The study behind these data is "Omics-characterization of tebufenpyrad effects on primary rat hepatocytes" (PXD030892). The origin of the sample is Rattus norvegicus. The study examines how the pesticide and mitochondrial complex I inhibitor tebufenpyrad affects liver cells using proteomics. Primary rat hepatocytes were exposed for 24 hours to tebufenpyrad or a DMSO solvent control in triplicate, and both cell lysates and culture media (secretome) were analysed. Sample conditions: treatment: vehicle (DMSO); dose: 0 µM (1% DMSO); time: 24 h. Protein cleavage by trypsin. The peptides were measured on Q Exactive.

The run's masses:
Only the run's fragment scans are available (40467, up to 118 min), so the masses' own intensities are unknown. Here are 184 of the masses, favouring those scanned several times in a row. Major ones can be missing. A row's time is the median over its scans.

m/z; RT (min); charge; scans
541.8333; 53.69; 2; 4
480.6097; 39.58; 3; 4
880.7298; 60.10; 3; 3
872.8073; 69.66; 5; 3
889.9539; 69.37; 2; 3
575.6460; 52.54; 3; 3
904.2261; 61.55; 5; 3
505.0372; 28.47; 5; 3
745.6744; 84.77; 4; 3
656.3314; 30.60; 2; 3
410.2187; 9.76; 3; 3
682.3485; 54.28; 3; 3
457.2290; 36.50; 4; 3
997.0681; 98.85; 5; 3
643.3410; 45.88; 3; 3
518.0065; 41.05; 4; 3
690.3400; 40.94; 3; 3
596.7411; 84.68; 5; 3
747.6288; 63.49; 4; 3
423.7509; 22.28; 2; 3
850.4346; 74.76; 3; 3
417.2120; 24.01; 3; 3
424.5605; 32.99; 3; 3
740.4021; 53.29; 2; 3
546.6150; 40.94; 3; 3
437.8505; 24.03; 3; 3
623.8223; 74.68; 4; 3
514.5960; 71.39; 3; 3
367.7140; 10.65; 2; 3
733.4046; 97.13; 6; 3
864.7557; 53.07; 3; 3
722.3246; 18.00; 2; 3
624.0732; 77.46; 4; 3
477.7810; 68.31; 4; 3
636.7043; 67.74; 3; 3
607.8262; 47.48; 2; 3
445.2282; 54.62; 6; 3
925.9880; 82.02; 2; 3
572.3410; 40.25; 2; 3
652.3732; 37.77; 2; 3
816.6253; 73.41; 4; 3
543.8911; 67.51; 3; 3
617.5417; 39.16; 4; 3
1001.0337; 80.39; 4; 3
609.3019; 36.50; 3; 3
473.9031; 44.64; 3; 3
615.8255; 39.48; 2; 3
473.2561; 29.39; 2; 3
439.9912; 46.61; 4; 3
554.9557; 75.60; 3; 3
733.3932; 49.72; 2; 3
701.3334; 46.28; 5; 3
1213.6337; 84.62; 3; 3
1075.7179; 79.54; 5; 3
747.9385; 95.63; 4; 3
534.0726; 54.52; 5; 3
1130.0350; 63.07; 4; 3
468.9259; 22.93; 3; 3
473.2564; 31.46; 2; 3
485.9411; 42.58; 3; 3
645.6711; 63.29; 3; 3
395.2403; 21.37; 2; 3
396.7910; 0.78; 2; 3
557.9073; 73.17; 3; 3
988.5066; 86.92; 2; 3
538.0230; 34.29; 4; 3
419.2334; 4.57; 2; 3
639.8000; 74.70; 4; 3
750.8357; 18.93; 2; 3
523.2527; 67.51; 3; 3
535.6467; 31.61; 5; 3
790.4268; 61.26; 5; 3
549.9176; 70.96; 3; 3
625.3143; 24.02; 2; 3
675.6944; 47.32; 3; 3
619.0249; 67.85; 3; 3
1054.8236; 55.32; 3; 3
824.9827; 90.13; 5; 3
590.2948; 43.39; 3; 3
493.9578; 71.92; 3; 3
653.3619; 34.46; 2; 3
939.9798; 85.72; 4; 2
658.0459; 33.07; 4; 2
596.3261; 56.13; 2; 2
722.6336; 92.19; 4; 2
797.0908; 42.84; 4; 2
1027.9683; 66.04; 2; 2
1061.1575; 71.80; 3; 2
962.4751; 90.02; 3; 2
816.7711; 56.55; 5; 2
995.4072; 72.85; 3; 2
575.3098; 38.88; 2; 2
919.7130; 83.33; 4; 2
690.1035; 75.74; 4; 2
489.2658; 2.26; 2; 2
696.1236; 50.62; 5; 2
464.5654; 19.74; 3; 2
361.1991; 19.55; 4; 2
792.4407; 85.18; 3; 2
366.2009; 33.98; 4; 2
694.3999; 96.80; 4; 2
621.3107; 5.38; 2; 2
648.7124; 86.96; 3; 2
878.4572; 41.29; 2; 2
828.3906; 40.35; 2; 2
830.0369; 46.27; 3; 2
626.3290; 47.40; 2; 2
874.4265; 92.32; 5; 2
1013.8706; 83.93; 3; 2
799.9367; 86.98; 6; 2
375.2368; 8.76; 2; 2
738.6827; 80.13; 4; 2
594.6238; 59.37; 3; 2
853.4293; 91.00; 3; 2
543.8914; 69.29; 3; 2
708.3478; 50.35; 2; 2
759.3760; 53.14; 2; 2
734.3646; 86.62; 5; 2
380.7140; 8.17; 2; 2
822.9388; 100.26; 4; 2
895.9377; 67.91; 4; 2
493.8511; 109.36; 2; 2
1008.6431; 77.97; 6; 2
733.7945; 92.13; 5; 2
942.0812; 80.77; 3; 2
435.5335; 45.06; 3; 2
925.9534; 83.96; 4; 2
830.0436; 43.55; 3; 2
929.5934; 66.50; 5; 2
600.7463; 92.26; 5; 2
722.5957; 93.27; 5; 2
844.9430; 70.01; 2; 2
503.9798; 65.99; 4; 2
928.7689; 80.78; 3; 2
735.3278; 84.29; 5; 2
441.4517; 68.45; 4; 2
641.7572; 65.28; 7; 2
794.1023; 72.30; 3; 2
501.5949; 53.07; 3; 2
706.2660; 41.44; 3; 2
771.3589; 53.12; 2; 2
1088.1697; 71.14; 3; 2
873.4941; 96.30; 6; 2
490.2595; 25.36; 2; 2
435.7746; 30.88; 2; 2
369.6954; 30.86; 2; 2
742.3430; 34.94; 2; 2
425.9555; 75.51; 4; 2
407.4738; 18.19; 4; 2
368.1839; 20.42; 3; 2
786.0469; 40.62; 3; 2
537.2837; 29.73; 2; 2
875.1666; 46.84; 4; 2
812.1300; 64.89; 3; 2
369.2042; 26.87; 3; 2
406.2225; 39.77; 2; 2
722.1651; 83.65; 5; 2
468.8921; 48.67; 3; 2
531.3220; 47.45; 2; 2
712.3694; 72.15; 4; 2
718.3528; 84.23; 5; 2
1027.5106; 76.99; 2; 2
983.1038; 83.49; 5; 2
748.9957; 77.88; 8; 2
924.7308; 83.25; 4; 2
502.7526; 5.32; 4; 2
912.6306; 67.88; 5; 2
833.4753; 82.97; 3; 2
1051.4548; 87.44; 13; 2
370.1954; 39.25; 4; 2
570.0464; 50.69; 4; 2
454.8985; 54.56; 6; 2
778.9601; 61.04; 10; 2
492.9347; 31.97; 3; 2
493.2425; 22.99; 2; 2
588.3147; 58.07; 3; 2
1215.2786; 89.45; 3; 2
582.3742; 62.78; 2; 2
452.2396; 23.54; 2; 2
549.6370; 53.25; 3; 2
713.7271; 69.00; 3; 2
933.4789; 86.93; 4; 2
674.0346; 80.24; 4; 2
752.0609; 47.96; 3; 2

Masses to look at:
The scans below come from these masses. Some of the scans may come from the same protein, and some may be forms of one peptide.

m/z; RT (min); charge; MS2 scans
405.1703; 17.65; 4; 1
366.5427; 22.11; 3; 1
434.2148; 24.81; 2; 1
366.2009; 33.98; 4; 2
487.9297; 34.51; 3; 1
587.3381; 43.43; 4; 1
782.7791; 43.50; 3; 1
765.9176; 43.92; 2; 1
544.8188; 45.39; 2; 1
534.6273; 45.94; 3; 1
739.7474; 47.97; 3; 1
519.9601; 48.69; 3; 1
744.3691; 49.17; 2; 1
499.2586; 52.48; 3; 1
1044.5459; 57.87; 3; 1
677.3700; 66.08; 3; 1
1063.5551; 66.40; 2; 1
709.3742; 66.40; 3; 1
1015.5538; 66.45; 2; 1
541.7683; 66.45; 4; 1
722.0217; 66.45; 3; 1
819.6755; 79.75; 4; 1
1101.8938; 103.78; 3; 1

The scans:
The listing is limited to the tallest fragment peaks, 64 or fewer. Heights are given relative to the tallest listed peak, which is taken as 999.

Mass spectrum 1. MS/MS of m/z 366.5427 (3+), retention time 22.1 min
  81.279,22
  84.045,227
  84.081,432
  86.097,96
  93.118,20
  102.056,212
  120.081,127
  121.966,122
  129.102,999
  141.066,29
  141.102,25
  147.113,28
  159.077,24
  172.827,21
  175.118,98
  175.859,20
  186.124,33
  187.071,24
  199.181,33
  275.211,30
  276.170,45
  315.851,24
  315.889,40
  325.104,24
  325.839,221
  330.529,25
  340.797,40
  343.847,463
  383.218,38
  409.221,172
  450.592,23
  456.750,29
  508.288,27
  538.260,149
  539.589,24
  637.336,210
Explained peaks: y1+ 175.118, y3+ 409.221, y4+ 538.260, y5+ 637.336, y6++ 383.218, y7++ 456.750, b2+ 186.124, imm E-H2O 84.045, imm K-NH3 84.081, imm E 102.056, imm F 120.081
Proposed sequence: GKFKVESFR, 99%
Protein: Phosphatidylethanolamine-binding protein 1 (Pebp1, P31044)

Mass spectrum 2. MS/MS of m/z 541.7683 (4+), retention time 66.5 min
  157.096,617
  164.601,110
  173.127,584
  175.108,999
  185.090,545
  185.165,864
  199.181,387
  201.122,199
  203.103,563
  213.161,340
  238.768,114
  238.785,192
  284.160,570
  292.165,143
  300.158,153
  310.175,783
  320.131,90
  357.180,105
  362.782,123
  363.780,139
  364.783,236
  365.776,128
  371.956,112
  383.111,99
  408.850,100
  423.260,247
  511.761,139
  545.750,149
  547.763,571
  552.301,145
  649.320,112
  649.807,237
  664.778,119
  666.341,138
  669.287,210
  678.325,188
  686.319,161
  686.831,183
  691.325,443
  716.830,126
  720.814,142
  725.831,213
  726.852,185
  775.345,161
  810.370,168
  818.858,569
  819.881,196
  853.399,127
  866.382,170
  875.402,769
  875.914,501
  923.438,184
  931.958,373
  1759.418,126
Explained peaks: y2+ 310.175, y3+ 423.260, y4+ 552.301, y5+ 666.341, y11++ 669.287, y12++ 725.831, y14++ 818.858, y15++ 875.402, b2+ 203.103, y2-H2O+ 292.165, y5-NH3+ 649.320, y12-H2O++ 716.830, y16-NH3++ 923.438, b2-H2O+ 185.090, b3-H2O+ 284.160, a2+ 175.108, int. TV-CO 173.127, int. VL-CO 185.165, int. TV 201.122, int. VL 213.161
Proposed sequence: TTVLLADINDFGTVNEIYK and a calcium ion in place of two protons (+37.947 Da), position not fixed by the fragments, 90%
Protein: 2-iminobutanoate/2-iminopropanoate deaminase (Rida, P52759)

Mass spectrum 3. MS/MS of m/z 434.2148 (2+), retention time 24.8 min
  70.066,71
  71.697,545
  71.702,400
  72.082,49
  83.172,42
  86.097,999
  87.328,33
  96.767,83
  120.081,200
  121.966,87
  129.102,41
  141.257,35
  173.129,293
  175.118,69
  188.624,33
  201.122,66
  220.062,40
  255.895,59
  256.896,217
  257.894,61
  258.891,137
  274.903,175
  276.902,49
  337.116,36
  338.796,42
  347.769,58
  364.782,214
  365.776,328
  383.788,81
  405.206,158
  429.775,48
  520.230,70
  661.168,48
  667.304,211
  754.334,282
Explained peaks: y1+ 175.118, y3+ 405.206, y4+ 520.230, y5+ 667.304, y6+ 754.334, b2+ 201.122, a2+ 173.129, imm L/I 86.097, imm F 120.081
Proposed sequence: LSFDTER, 99%
Protein: 5-hydroxyisourate hydrolase (RGD1309350_predicted, A6HXK1)

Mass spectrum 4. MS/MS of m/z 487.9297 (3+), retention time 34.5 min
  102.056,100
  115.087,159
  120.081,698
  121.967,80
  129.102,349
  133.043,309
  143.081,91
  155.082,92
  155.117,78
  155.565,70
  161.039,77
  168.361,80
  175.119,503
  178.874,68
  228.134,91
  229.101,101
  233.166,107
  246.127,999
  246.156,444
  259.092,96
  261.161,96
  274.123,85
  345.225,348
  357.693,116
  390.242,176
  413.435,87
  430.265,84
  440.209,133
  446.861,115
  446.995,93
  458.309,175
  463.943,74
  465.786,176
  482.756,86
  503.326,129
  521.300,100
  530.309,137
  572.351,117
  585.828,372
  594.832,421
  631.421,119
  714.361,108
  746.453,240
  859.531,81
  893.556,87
Explained peaks: y1+ 175.119, y3+ 390.242, y4+ 503.326, y5+ 631.421, y6+ 746.453, y7+ 859.531, y7++ 430.265, y8++ 465.786, y9++ 530.309, y10++ 594.832, b2+ 274.123, y9-H2O++ 521.300, y10-H2O++ 585.828, a1+ 133.043, a2+ 246.127, int. EE 259.092, imm E 102.056
Proposed sequence: C[Carbamidomethyl]IEEAIDKLSKR, 99%
Protein: Glutamine synthetase (Glul, P09606)

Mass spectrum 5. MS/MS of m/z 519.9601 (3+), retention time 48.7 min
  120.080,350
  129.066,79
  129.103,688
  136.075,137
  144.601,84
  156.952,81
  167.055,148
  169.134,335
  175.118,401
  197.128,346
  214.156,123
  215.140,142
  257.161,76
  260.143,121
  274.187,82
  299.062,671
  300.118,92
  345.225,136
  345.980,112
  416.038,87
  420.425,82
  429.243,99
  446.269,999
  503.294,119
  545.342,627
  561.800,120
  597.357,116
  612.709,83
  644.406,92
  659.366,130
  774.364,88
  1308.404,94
Explained peaks: y1+ 175.118, y2+ 274.187, y3+ 345.225, y4+ 446.269, y5+ 545.342, y6+ 644.406, y2-NH3+ 257.161, y4-NH3+ 429.243, a2+ 215.140, int. PSD 300.118
Proposed sequence: ELMKLPSDVVTAVR, 90%
Protein: Ornithine aminotransferase, mitochondrial (Oat, P04182)

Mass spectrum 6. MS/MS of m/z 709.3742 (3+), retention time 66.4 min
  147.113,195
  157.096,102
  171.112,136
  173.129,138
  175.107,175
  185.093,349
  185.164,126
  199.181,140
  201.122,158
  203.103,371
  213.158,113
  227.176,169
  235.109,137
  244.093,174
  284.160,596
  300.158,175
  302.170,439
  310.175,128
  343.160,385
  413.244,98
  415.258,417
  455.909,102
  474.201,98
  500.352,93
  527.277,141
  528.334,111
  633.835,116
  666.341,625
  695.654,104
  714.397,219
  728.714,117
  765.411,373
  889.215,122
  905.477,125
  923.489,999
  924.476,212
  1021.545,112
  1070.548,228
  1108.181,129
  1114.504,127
Relative to scan 2, this peptide measures about 37.94 Da lighter. Shared peaks include scan 2's b2+, y2+ and y5+.
Explained peaks: y1+ 147.113, y2+ 310.175, y5+ 666.341, y6+ 765.411, y8+ 923.489, y9+ 1070.548, b2+ 203.103, b3+ 302.170, b4+ 415.258, b5+ 528.334, b7+ 714.397, y8-H2O+ 905.477, y9-NH3++ 527.277, b2-H2O+ 185.093, b3-H2O+ 284.160, a2+ 175.107, int. TV-CO 173.129, int. VL-CO 185.164, int. LL-CO 199.181, int. TV 201.122, int. VL 213.158, int. LL 227.176, int. NE 244.093, int. DIN 343.160
Proposed sequence: TTVLLADINDFGTVNEIYK, 99%
Protein: 2-iminobutanoate/2-iminopropanoate deaminase (Rida, P52759)

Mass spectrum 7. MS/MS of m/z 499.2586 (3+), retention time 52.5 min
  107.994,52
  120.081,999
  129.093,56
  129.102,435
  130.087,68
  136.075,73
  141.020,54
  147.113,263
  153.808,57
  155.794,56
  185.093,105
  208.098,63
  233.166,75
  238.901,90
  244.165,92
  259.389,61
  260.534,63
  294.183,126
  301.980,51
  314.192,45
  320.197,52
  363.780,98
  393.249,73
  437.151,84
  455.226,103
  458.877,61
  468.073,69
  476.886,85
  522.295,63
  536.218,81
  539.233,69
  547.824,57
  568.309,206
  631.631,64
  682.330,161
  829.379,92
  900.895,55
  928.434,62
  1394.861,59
Explained peaks: y1+ 147.113, y2+ 294.183, y3+ 393.249, y4+ 522.295, y5+ 682.330, y6+ 829.379, b4+ 455.226, b5+ 568.309, y1-H2O+ 129.102, y1-NH3+ 130.087, a2+ 185.093, int. FC[Carbamidomethyl]E 437.151, int. VFC[Carbamidomethyl]E 536.218, imm F 120.081
Proposed sequence: DPNKLVFC[Carbamidomethyl]EVFK, 99%
Protein: Glutamine synthetase (Glul, P09606)

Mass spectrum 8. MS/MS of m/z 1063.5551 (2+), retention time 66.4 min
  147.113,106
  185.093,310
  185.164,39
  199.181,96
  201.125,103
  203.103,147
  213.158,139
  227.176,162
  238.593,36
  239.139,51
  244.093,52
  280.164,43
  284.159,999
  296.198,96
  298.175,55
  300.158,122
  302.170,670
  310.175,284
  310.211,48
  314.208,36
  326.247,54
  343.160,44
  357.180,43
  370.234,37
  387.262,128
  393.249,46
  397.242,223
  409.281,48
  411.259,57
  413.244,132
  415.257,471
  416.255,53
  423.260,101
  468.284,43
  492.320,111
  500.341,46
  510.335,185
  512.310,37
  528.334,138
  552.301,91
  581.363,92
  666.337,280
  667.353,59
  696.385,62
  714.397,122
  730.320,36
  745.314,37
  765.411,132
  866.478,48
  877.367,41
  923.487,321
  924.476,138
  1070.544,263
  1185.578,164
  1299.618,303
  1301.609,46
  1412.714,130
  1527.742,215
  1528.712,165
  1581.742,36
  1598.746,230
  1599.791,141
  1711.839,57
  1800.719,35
Same neutral mass as scan 6, in a different charge state and at about the same time. Shared peaks include that scan's b5+, b7+, y1+, y2+, y5+, y6+, y8+ and y9+.
Explained peaks: y1+ 147.113, y2+ 310.175, y3+ 423.260, y4+ 552.301, y5+ 666.337, y6+ 765.411, y7+ 866.478, y8+ 923.487, y9+ 1070.544, y10+ 1185.578, y11+ 1299.618, y12+ 1412.714, y13+ 1527.742, y14+ 1598.746, y15+ 1711.839, b2+ 203.103, b3+ 302.170, b4+ 415.257, b5+ 528.334, b7+ 714.397, y14-NH3+ 1581.742, b2-H2O+ 185.093, b3-H2O+ 284.159, b4-H2O+ 397.242, b5-H2O+ 510.335, b6-H2O+ 581.363, b7-H2O+ 696.385, a4+ 387.262, a5+ 500.341, int. VL-CO 185.164, int. LL-CO 199.181, int. TV 201.125, int. VL 213.158, int. LL 227.176, int. NE 244.093, int. TVL-H2O 296.198, int. TVL 314.208, int. DIN 343.160
Proposed sequence: TTVLLADINDFGTVNEIYK, 99%
Protein: 2-iminobutanoate/2-iminopropanoate deaminase (Rida, P52759)

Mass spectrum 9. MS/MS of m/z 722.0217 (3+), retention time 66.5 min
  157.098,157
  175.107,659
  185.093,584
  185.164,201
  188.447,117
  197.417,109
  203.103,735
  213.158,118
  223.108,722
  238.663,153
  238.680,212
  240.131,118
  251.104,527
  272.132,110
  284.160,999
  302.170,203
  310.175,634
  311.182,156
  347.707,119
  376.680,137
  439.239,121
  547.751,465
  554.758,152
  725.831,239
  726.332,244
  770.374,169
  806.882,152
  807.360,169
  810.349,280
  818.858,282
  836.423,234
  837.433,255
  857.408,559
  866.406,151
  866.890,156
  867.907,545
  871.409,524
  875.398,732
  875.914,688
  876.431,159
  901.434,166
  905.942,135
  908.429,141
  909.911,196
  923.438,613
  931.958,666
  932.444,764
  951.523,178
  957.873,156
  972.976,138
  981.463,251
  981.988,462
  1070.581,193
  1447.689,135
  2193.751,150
Explained peaks: y2+ 310.175, y12++ 725.831, y14++ 818.858, y15++ 875.398, y16++ 931.958, y17++ 981.463, b2+ 203.103, b3+ 302.170, y14-NH3++ 810.349, y15-H2O++ 866.406, y15-NH3++ 866.890, y16-NH3++ 923.438, y17-NH3++ 972.976, b2-H2O+ 185.093, b3-H2O+ 284.160, a2+ 175.107, int. VL-CO 185.164, int. VL 213.158, y12++ M+1 726.332
Proposed sequence: TTVLLADINDFGTVNEIYK with a calcium ion in place of two protons (+37.947 Da) (unlocalised), 40%
Protein: 2-iminobutanoate/2-iminopropanoate deaminase (Rida, P52759), if the peptide is right

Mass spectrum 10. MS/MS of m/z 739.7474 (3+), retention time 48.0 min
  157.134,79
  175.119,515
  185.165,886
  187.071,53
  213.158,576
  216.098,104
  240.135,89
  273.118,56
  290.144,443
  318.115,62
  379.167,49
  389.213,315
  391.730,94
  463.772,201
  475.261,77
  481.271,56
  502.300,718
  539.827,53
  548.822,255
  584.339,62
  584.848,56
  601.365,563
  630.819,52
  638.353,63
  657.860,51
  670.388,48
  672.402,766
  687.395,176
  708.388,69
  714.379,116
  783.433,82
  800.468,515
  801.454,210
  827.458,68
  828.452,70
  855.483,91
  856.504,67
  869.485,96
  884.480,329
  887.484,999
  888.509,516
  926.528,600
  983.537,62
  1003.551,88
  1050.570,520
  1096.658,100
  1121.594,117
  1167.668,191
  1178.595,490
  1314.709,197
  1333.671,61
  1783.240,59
Explained peaks: y1+ 175.119, y2+ 290.144, y3+ 389.213, y4+ 502.300, y5+ 601.365, y6+ 672.402, y7+ 800.468, y8+ 887.484, y9+ 1050.570, y10+ 1121.594, y11+ 1178.595, b2+ 213.158, b7+ 687.395, b9+ 855.483, b10+ 926.528, b10++ 463.772, b12+ 1096.658, b12++ 548.822, b13+ 1167.668, b13++ 584.339, y2-NH3+ 273.118, y7-NH3+ 783.433, y7-H2O++ 391.730, y8-H2O+ 869.485, y14-H2O++ 708.388, b7-NH3+ 670.388, b12-H2O++ 539.827, a2+ 185.165, int. SQ 216.098, int. APA 240.135
Proposed sequence: VISTSKAPAAIGAYSQAVLVDR, 99%
Protein: 2-iminobutanoate/2-iminopropanoate deaminase (Rida, P52759)

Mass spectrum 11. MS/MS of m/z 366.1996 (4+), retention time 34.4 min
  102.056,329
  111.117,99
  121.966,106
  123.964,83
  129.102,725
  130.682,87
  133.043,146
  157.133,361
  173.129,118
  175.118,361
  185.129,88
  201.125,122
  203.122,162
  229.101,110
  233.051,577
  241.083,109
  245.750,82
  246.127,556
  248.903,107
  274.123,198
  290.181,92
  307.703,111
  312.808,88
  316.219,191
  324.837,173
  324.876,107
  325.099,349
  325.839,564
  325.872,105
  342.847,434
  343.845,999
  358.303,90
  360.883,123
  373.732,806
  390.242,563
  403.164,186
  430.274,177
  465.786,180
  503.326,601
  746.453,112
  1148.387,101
Same neutral mass as scan 4, at another charge and at about the same time. The peaks in common include that scan's b2+, y1+, y3+, y4+, y6+, y7++ and y8++.
Explained peaks: y1+ 175.118, y3+ 390.242, y4+ 503.326, y5++ 316.219, y6+ 746.453, y6++ 373.732, y7++ 430.274, y8++ 465.786, b2+ 274.123, b3+ 403.164, y5-NH3++ 307.703, a1+ 133.043, a2+ 246.127, imm E 102.056
Proposed sequence: C[Carbamidomethyl]IEEAIDKLSKR, 99%
Protein: Glutamine synthetase (Glul, P09606)

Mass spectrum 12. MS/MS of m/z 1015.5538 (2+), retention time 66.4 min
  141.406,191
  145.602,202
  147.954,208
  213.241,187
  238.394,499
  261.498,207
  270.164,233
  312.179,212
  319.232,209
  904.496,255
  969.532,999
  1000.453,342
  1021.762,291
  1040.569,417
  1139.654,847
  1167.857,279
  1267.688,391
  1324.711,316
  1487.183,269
Explained peaks: b9+ 969.532, b10+ 1040.569, b11+ 1139.654, b12+ 1267.688, b13+ 1324.711
Proposed sequence: GSRIEIEAIAVQGPFTTAGL, 90%
Protein: 2-iminobutanoate/2-iminopropanoate deaminase (Rida, P52759)

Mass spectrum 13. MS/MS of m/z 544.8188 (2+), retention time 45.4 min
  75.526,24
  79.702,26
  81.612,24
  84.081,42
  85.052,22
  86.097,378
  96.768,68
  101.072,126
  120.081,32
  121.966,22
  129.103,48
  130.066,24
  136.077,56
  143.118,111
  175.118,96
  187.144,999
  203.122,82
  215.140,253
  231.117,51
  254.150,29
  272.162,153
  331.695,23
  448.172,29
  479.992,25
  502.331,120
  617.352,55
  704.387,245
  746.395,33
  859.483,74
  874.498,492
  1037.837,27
Explained peaks: y1+ 175.118, y6+ 704.387, y8+ 874.498, b2+ 215.140, b3+ 272.162, b3-H2O+ 254.150, a2+ 187.144, imm L/I 86.097
Proposed sequence: ITGLTISDLR, 90%
Protein: Cell adhesion molecule DSCAML1 (Dscaml1, D3ZPL7)

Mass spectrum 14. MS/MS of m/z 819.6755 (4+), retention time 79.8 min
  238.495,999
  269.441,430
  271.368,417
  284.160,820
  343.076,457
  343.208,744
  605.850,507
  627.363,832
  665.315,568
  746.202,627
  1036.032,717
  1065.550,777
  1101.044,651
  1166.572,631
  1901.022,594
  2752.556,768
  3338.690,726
Explained peaks: y3+ 343.208, y6+ 627.363, y9+ 1065.550, y18++ 1036.032, y19-NH3++ 1101.044, b3-H2O+ 284.160
Proposed sequence: TTVLLADINDFGTVNEIYKTYFQGNLPAR at M+2, 55% / TTVLLADIN[Deamidated]DFGTVNEIYKTYFQGNLPAR at M+1, 5%
Protein: 2-iminobutanoate/2-iminopropanoate deaminase (Rida, P52759), if the peptide is right

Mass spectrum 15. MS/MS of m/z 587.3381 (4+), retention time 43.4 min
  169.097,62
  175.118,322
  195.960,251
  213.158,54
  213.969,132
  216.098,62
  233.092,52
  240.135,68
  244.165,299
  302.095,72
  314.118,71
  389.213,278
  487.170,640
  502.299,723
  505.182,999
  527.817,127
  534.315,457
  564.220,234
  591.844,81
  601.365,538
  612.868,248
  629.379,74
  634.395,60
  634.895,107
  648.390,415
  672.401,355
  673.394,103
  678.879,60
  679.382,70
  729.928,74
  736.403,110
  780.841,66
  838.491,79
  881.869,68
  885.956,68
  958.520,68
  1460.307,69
Explained peaks: y1+ 175.118, y3+ 389.213, y4+ 502.299, y5+ 601.365, y6+ 672.401, b11++ 527.817, b13++ 612.868, b14++ 648.390, b15++ 729.928, int. AP 169.097, int. VI 213.158, int. SQ 216.098, int. APA 240.135
Proposed sequence: KVISTSKAPAAIGAYSQAVLVDR at M+1, 90%
Protein: 2-iminobutanoate/2-iminopropanoate deaminase (Rida, P52759)

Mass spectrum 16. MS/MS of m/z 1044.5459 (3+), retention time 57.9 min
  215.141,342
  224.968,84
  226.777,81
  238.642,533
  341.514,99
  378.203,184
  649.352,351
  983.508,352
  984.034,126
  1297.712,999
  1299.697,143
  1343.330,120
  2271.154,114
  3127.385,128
Explained peaks: y13+ 1297.712, y13++ 649.352, b2+ 215.141, b3+ 378.203
Proposed sequence: TIYVSGQIGMDPSSGQLVPGGVAEEAKQALK at M+1, 55% / TIYVSGQIGMDPSSGQ[Deamidated]LVPGGVAEEAKQALK, 5%
Protein: 2-iminobutanoate/2-iminopropanoate deaminase (Rida, P52759), if the peptide is right

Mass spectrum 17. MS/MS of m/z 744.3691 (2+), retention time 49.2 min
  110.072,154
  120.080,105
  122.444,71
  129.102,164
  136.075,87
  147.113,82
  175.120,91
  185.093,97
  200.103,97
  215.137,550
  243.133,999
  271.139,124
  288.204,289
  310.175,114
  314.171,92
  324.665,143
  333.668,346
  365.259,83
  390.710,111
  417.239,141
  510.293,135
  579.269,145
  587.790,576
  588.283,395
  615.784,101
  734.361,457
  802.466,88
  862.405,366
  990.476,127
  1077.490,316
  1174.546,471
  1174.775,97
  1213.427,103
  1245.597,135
Explained peaks: y1+ 175.120, y2+ 288.204, y3+ 417.239, y5+ 734.361, y6+ 862.405, y7+ 990.476, y8+ 1077.490, y9+ 1174.546, y9++ 587.790, y10+ 1245.597, b2+ 243.133, b3+ 314.171, y9-NH3++ 579.269, a2+ 215.137, int. PS 185.093
Proposed sequence: LEAPSQQWMELR, 99%
Protein: 5-hydroxyisourate hydrolase (RGD1309350_predicted, A6HXK1)

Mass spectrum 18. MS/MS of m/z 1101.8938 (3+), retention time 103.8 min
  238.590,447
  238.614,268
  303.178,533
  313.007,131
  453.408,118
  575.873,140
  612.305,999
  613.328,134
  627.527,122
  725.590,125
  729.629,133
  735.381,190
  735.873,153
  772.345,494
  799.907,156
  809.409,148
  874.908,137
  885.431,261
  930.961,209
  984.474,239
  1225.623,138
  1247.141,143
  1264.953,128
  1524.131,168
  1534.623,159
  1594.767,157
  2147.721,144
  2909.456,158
Explained peaks: none made
Proposed sequence: unidentified

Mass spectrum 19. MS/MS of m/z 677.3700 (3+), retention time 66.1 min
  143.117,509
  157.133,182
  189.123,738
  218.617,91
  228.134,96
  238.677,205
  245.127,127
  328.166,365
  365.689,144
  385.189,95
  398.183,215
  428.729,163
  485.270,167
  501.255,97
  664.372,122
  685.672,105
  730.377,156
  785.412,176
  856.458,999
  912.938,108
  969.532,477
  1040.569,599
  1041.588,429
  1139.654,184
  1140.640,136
Same neutral mass as scan 12, at another charge and at about the same time. Recurring here: that scan's b9+, b10+ and b11+.
Explained peaks: y2+ 189.123, b7+ 785.412, b8+ 856.458, b8++ 428.729, b9+ 969.532, b9++ 485.270, b10+ 1040.569, b11+ 1139.654, int. VQ 228.134, int. PF 245.127
Proposed sequence: GSRIEIEAIAVQGPFTTAGL, 90%
Protein: 2-iminobutanoate/2-iminopropanoate deaminase (Rida, P52759)

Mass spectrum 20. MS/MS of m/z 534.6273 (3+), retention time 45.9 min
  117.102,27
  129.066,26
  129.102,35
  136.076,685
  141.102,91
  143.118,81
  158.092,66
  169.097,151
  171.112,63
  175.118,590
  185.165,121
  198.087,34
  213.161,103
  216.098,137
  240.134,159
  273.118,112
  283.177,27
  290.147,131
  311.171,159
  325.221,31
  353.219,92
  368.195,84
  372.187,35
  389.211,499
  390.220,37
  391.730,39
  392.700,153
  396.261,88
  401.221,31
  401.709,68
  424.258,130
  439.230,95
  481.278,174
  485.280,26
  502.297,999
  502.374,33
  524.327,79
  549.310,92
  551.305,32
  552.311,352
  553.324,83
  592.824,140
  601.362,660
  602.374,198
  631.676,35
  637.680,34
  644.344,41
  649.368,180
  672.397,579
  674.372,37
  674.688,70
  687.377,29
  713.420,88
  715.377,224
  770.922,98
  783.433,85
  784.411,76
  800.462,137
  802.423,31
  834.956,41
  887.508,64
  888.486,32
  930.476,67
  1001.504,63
Relative to scan 10, the neutral mass is about 615.36 Da lighter. Recurring here: scan 10's y1+, y2+, y3+, y4+, y5+, y6+ and y7+. Moved by the same mass: that scan's b10+ to 311.171 (b4+ here), b13+ to 552.311 (b7+ here).
Explained peaks: y1+ 175.118, y2+ 290.147, y3+ 389.211, y4+ 502.297, y5+ 601.362, y6+ 672.397, y7+ 800.462, y8+ 887.508, b2+ 169.097, b3+ 240.134, b4+ 311.171, b5+ 424.258, b6+ 481.278, b7+ 552.311, b8+ 715.377, b9+ 802.423, b10+ 930.476, b11+ 1001.504, y1-NH3+ 158.092, y2-NH3+ 273.118, y3-NH3+ 372.187, y4-NH3+ 485.280, y7-NH3+ 783.433, y7-H2O++ 391.730, b9-H2O+ 784.411, a2+ 141.102, a4+ 283.177, a5+ 396.261, a8+ 687.377, int. GA 129.066, int. IG-CO 143.118, int. IG 171.112, int. VL-CO 185.165, int. SQ-H2O 198.087, int. VL 213.161, int. SQ 216.098, int. PAAI 353.219, imm Y 136.076
Proposed sequence: APAAIGAYSQAVLVDR, 98%
Protein: 2-iminobutanoate/2-iminopropanoate deaminase (Rida, P52759)

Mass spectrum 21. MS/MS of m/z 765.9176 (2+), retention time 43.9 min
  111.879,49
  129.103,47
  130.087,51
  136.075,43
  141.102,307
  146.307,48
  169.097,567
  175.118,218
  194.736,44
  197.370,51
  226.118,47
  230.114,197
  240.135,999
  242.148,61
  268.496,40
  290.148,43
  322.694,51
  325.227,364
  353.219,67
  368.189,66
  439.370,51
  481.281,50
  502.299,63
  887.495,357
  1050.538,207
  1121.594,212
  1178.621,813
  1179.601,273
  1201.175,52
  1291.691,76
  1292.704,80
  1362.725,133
Against scan 20, the neutral mass is about 71.04 Da lighter. Shared peaks include that scan's y1+, y2+, y4+ and y8+. Moved by the same mass: that scan's b3+ to 169.097 (b2+ here), b4+ to 240.135 (b3+ here), b5+ to 353.219 (b4+ here), b7+ to 481.281 (b6+ here).
Explained peaks: y1+ 175.118, y2+ 290.148, y4+ 502.299, y8+ 887.495, y9+ 1050.538, y10+ 1121.594, y11+ 1178.621, y12+ 1291.691, y13+ 1362.725, b2+ 169.097, b3+ 240.135, b4+ 353.219, b6+ 481.281, a2+ 141.102, int. AIG 242.148, imm Y 136.075, y12+ M+1 1292.704
Proposed sequence: PAAIGAYSQAVLVDR, 99%
Protein: 2-iminobutanoate/2-iminopropanoate deaminase (Rida, P52759)

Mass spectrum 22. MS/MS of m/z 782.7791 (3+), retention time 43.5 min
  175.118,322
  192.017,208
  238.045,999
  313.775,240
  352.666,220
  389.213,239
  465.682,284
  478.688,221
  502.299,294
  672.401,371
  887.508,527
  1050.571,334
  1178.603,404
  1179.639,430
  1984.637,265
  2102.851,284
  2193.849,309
Explained peaks: y1+ 175.118, y3+ 389.213, y4+ 502.299, y6+ 672.401, y8+ 887.508, y9+ 1050.571, y11+ 1178.603
Proposed sequence: KVISTSKAPAAIGAYSQAVLVDR at M+1, 90%
Protein: 2-iminobutanoate/2-iminopropanoate deaminase (Rida, P52759)

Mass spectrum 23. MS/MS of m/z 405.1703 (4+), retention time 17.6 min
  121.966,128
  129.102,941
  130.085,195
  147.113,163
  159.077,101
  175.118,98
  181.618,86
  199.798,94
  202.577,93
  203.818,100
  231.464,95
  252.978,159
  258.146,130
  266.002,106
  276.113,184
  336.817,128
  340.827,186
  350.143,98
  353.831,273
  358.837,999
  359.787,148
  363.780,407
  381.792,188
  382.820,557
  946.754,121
Explained peaks: none made
Proposed sequence: unknown

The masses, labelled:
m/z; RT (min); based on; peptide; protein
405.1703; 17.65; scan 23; unknown; -
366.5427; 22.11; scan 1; GKFKVESFR; Pebp1
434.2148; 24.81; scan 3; LSFDTER; 5-hydroxyisourate hydrolase (A6HXK1)
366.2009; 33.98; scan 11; C[Carbamidomethyl]IEEAIDKLSKR; Glul
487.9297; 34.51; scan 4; C[Carbamidomethyl]IEEAIDKLSKR; Glul
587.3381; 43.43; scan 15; KVISTSKAPAAIGAYSQAVLVDR at M+1; Rida
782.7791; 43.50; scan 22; KVISTSKAPAAIGAYSQAVLVDR at M+1; Rida
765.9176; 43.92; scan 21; PAAIGAYSQAVLVDR; Rida
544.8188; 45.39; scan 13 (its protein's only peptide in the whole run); ITGLTISDLR; Dscaml1 (rests on one peptide)
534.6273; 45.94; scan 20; APAAIGAYSQAVLVDR; Rida
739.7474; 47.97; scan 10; VISTSKAPAAIGAYSQAVLVDR; Rida
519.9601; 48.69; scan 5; ELMKLPSDVVTAVR; Oat
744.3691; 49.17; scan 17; LEAPSQQWMELR; 5-hydroxyisourate hydrolase (A6HXK1)
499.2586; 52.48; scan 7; DPNKLVFC[Carbamidomethyl]EVFK; Glul
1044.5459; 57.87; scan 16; TIYVSGQIGMDPSSGQLVPGGVAEEAKQALK at M+1 (uncertain); Rida, if the peptide is right
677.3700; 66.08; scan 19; GSRIEIEAIAVQGPFTTAGL; Rida
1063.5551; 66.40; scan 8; TTVLLADINDFGTVNEIYK; Rida
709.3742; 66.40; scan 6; TTVLLADINDFGTVNEIYK; Rida
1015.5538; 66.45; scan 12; GSRIEIEAIAVQGPFTTAGL; Rida
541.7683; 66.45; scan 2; TTVLLADINDFGTVNEIYK + a calcium ion in place of two protons (+37.947 Da) (site open); Rida
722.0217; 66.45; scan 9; TTVLLADINDFGTVNEIYK and a calcium ion in place of two protons (+37.947 Da), position not fixed by the fragments (only a guess); Rida, if the peptide is right
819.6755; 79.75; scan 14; TTVLLADINDFGTVNEIYKTYFQGNLPAR at M+2 (uncertain); Rida, if the peptide is right
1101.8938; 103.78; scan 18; unknown; -

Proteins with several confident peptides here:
- Scans 2, 6, 8, 10, 12, 15, 19, 20, 21 and 22: 6 peptides of 2-iminobutanoate/2-iminopropanoate deaminase (Rida, P52759). These scans cover residues 7-29, 79-97 and 118-137 of its 137 residues. Scans 9, 14 and 16 may belong here too.
- Scans 3 and 17: 2 peptides of 5-hydroxyisourate hydrolase (RGD1309350_predicted, A6HXK1). These scans cover residues 72-83 and 109-115 of its 159 residues.
- Scans 4, 7 and 11: 2 peptides of Glutamine synthetase (Glul, P09606). These scans cover residues 92-103 and 269-280 of its 373 residues.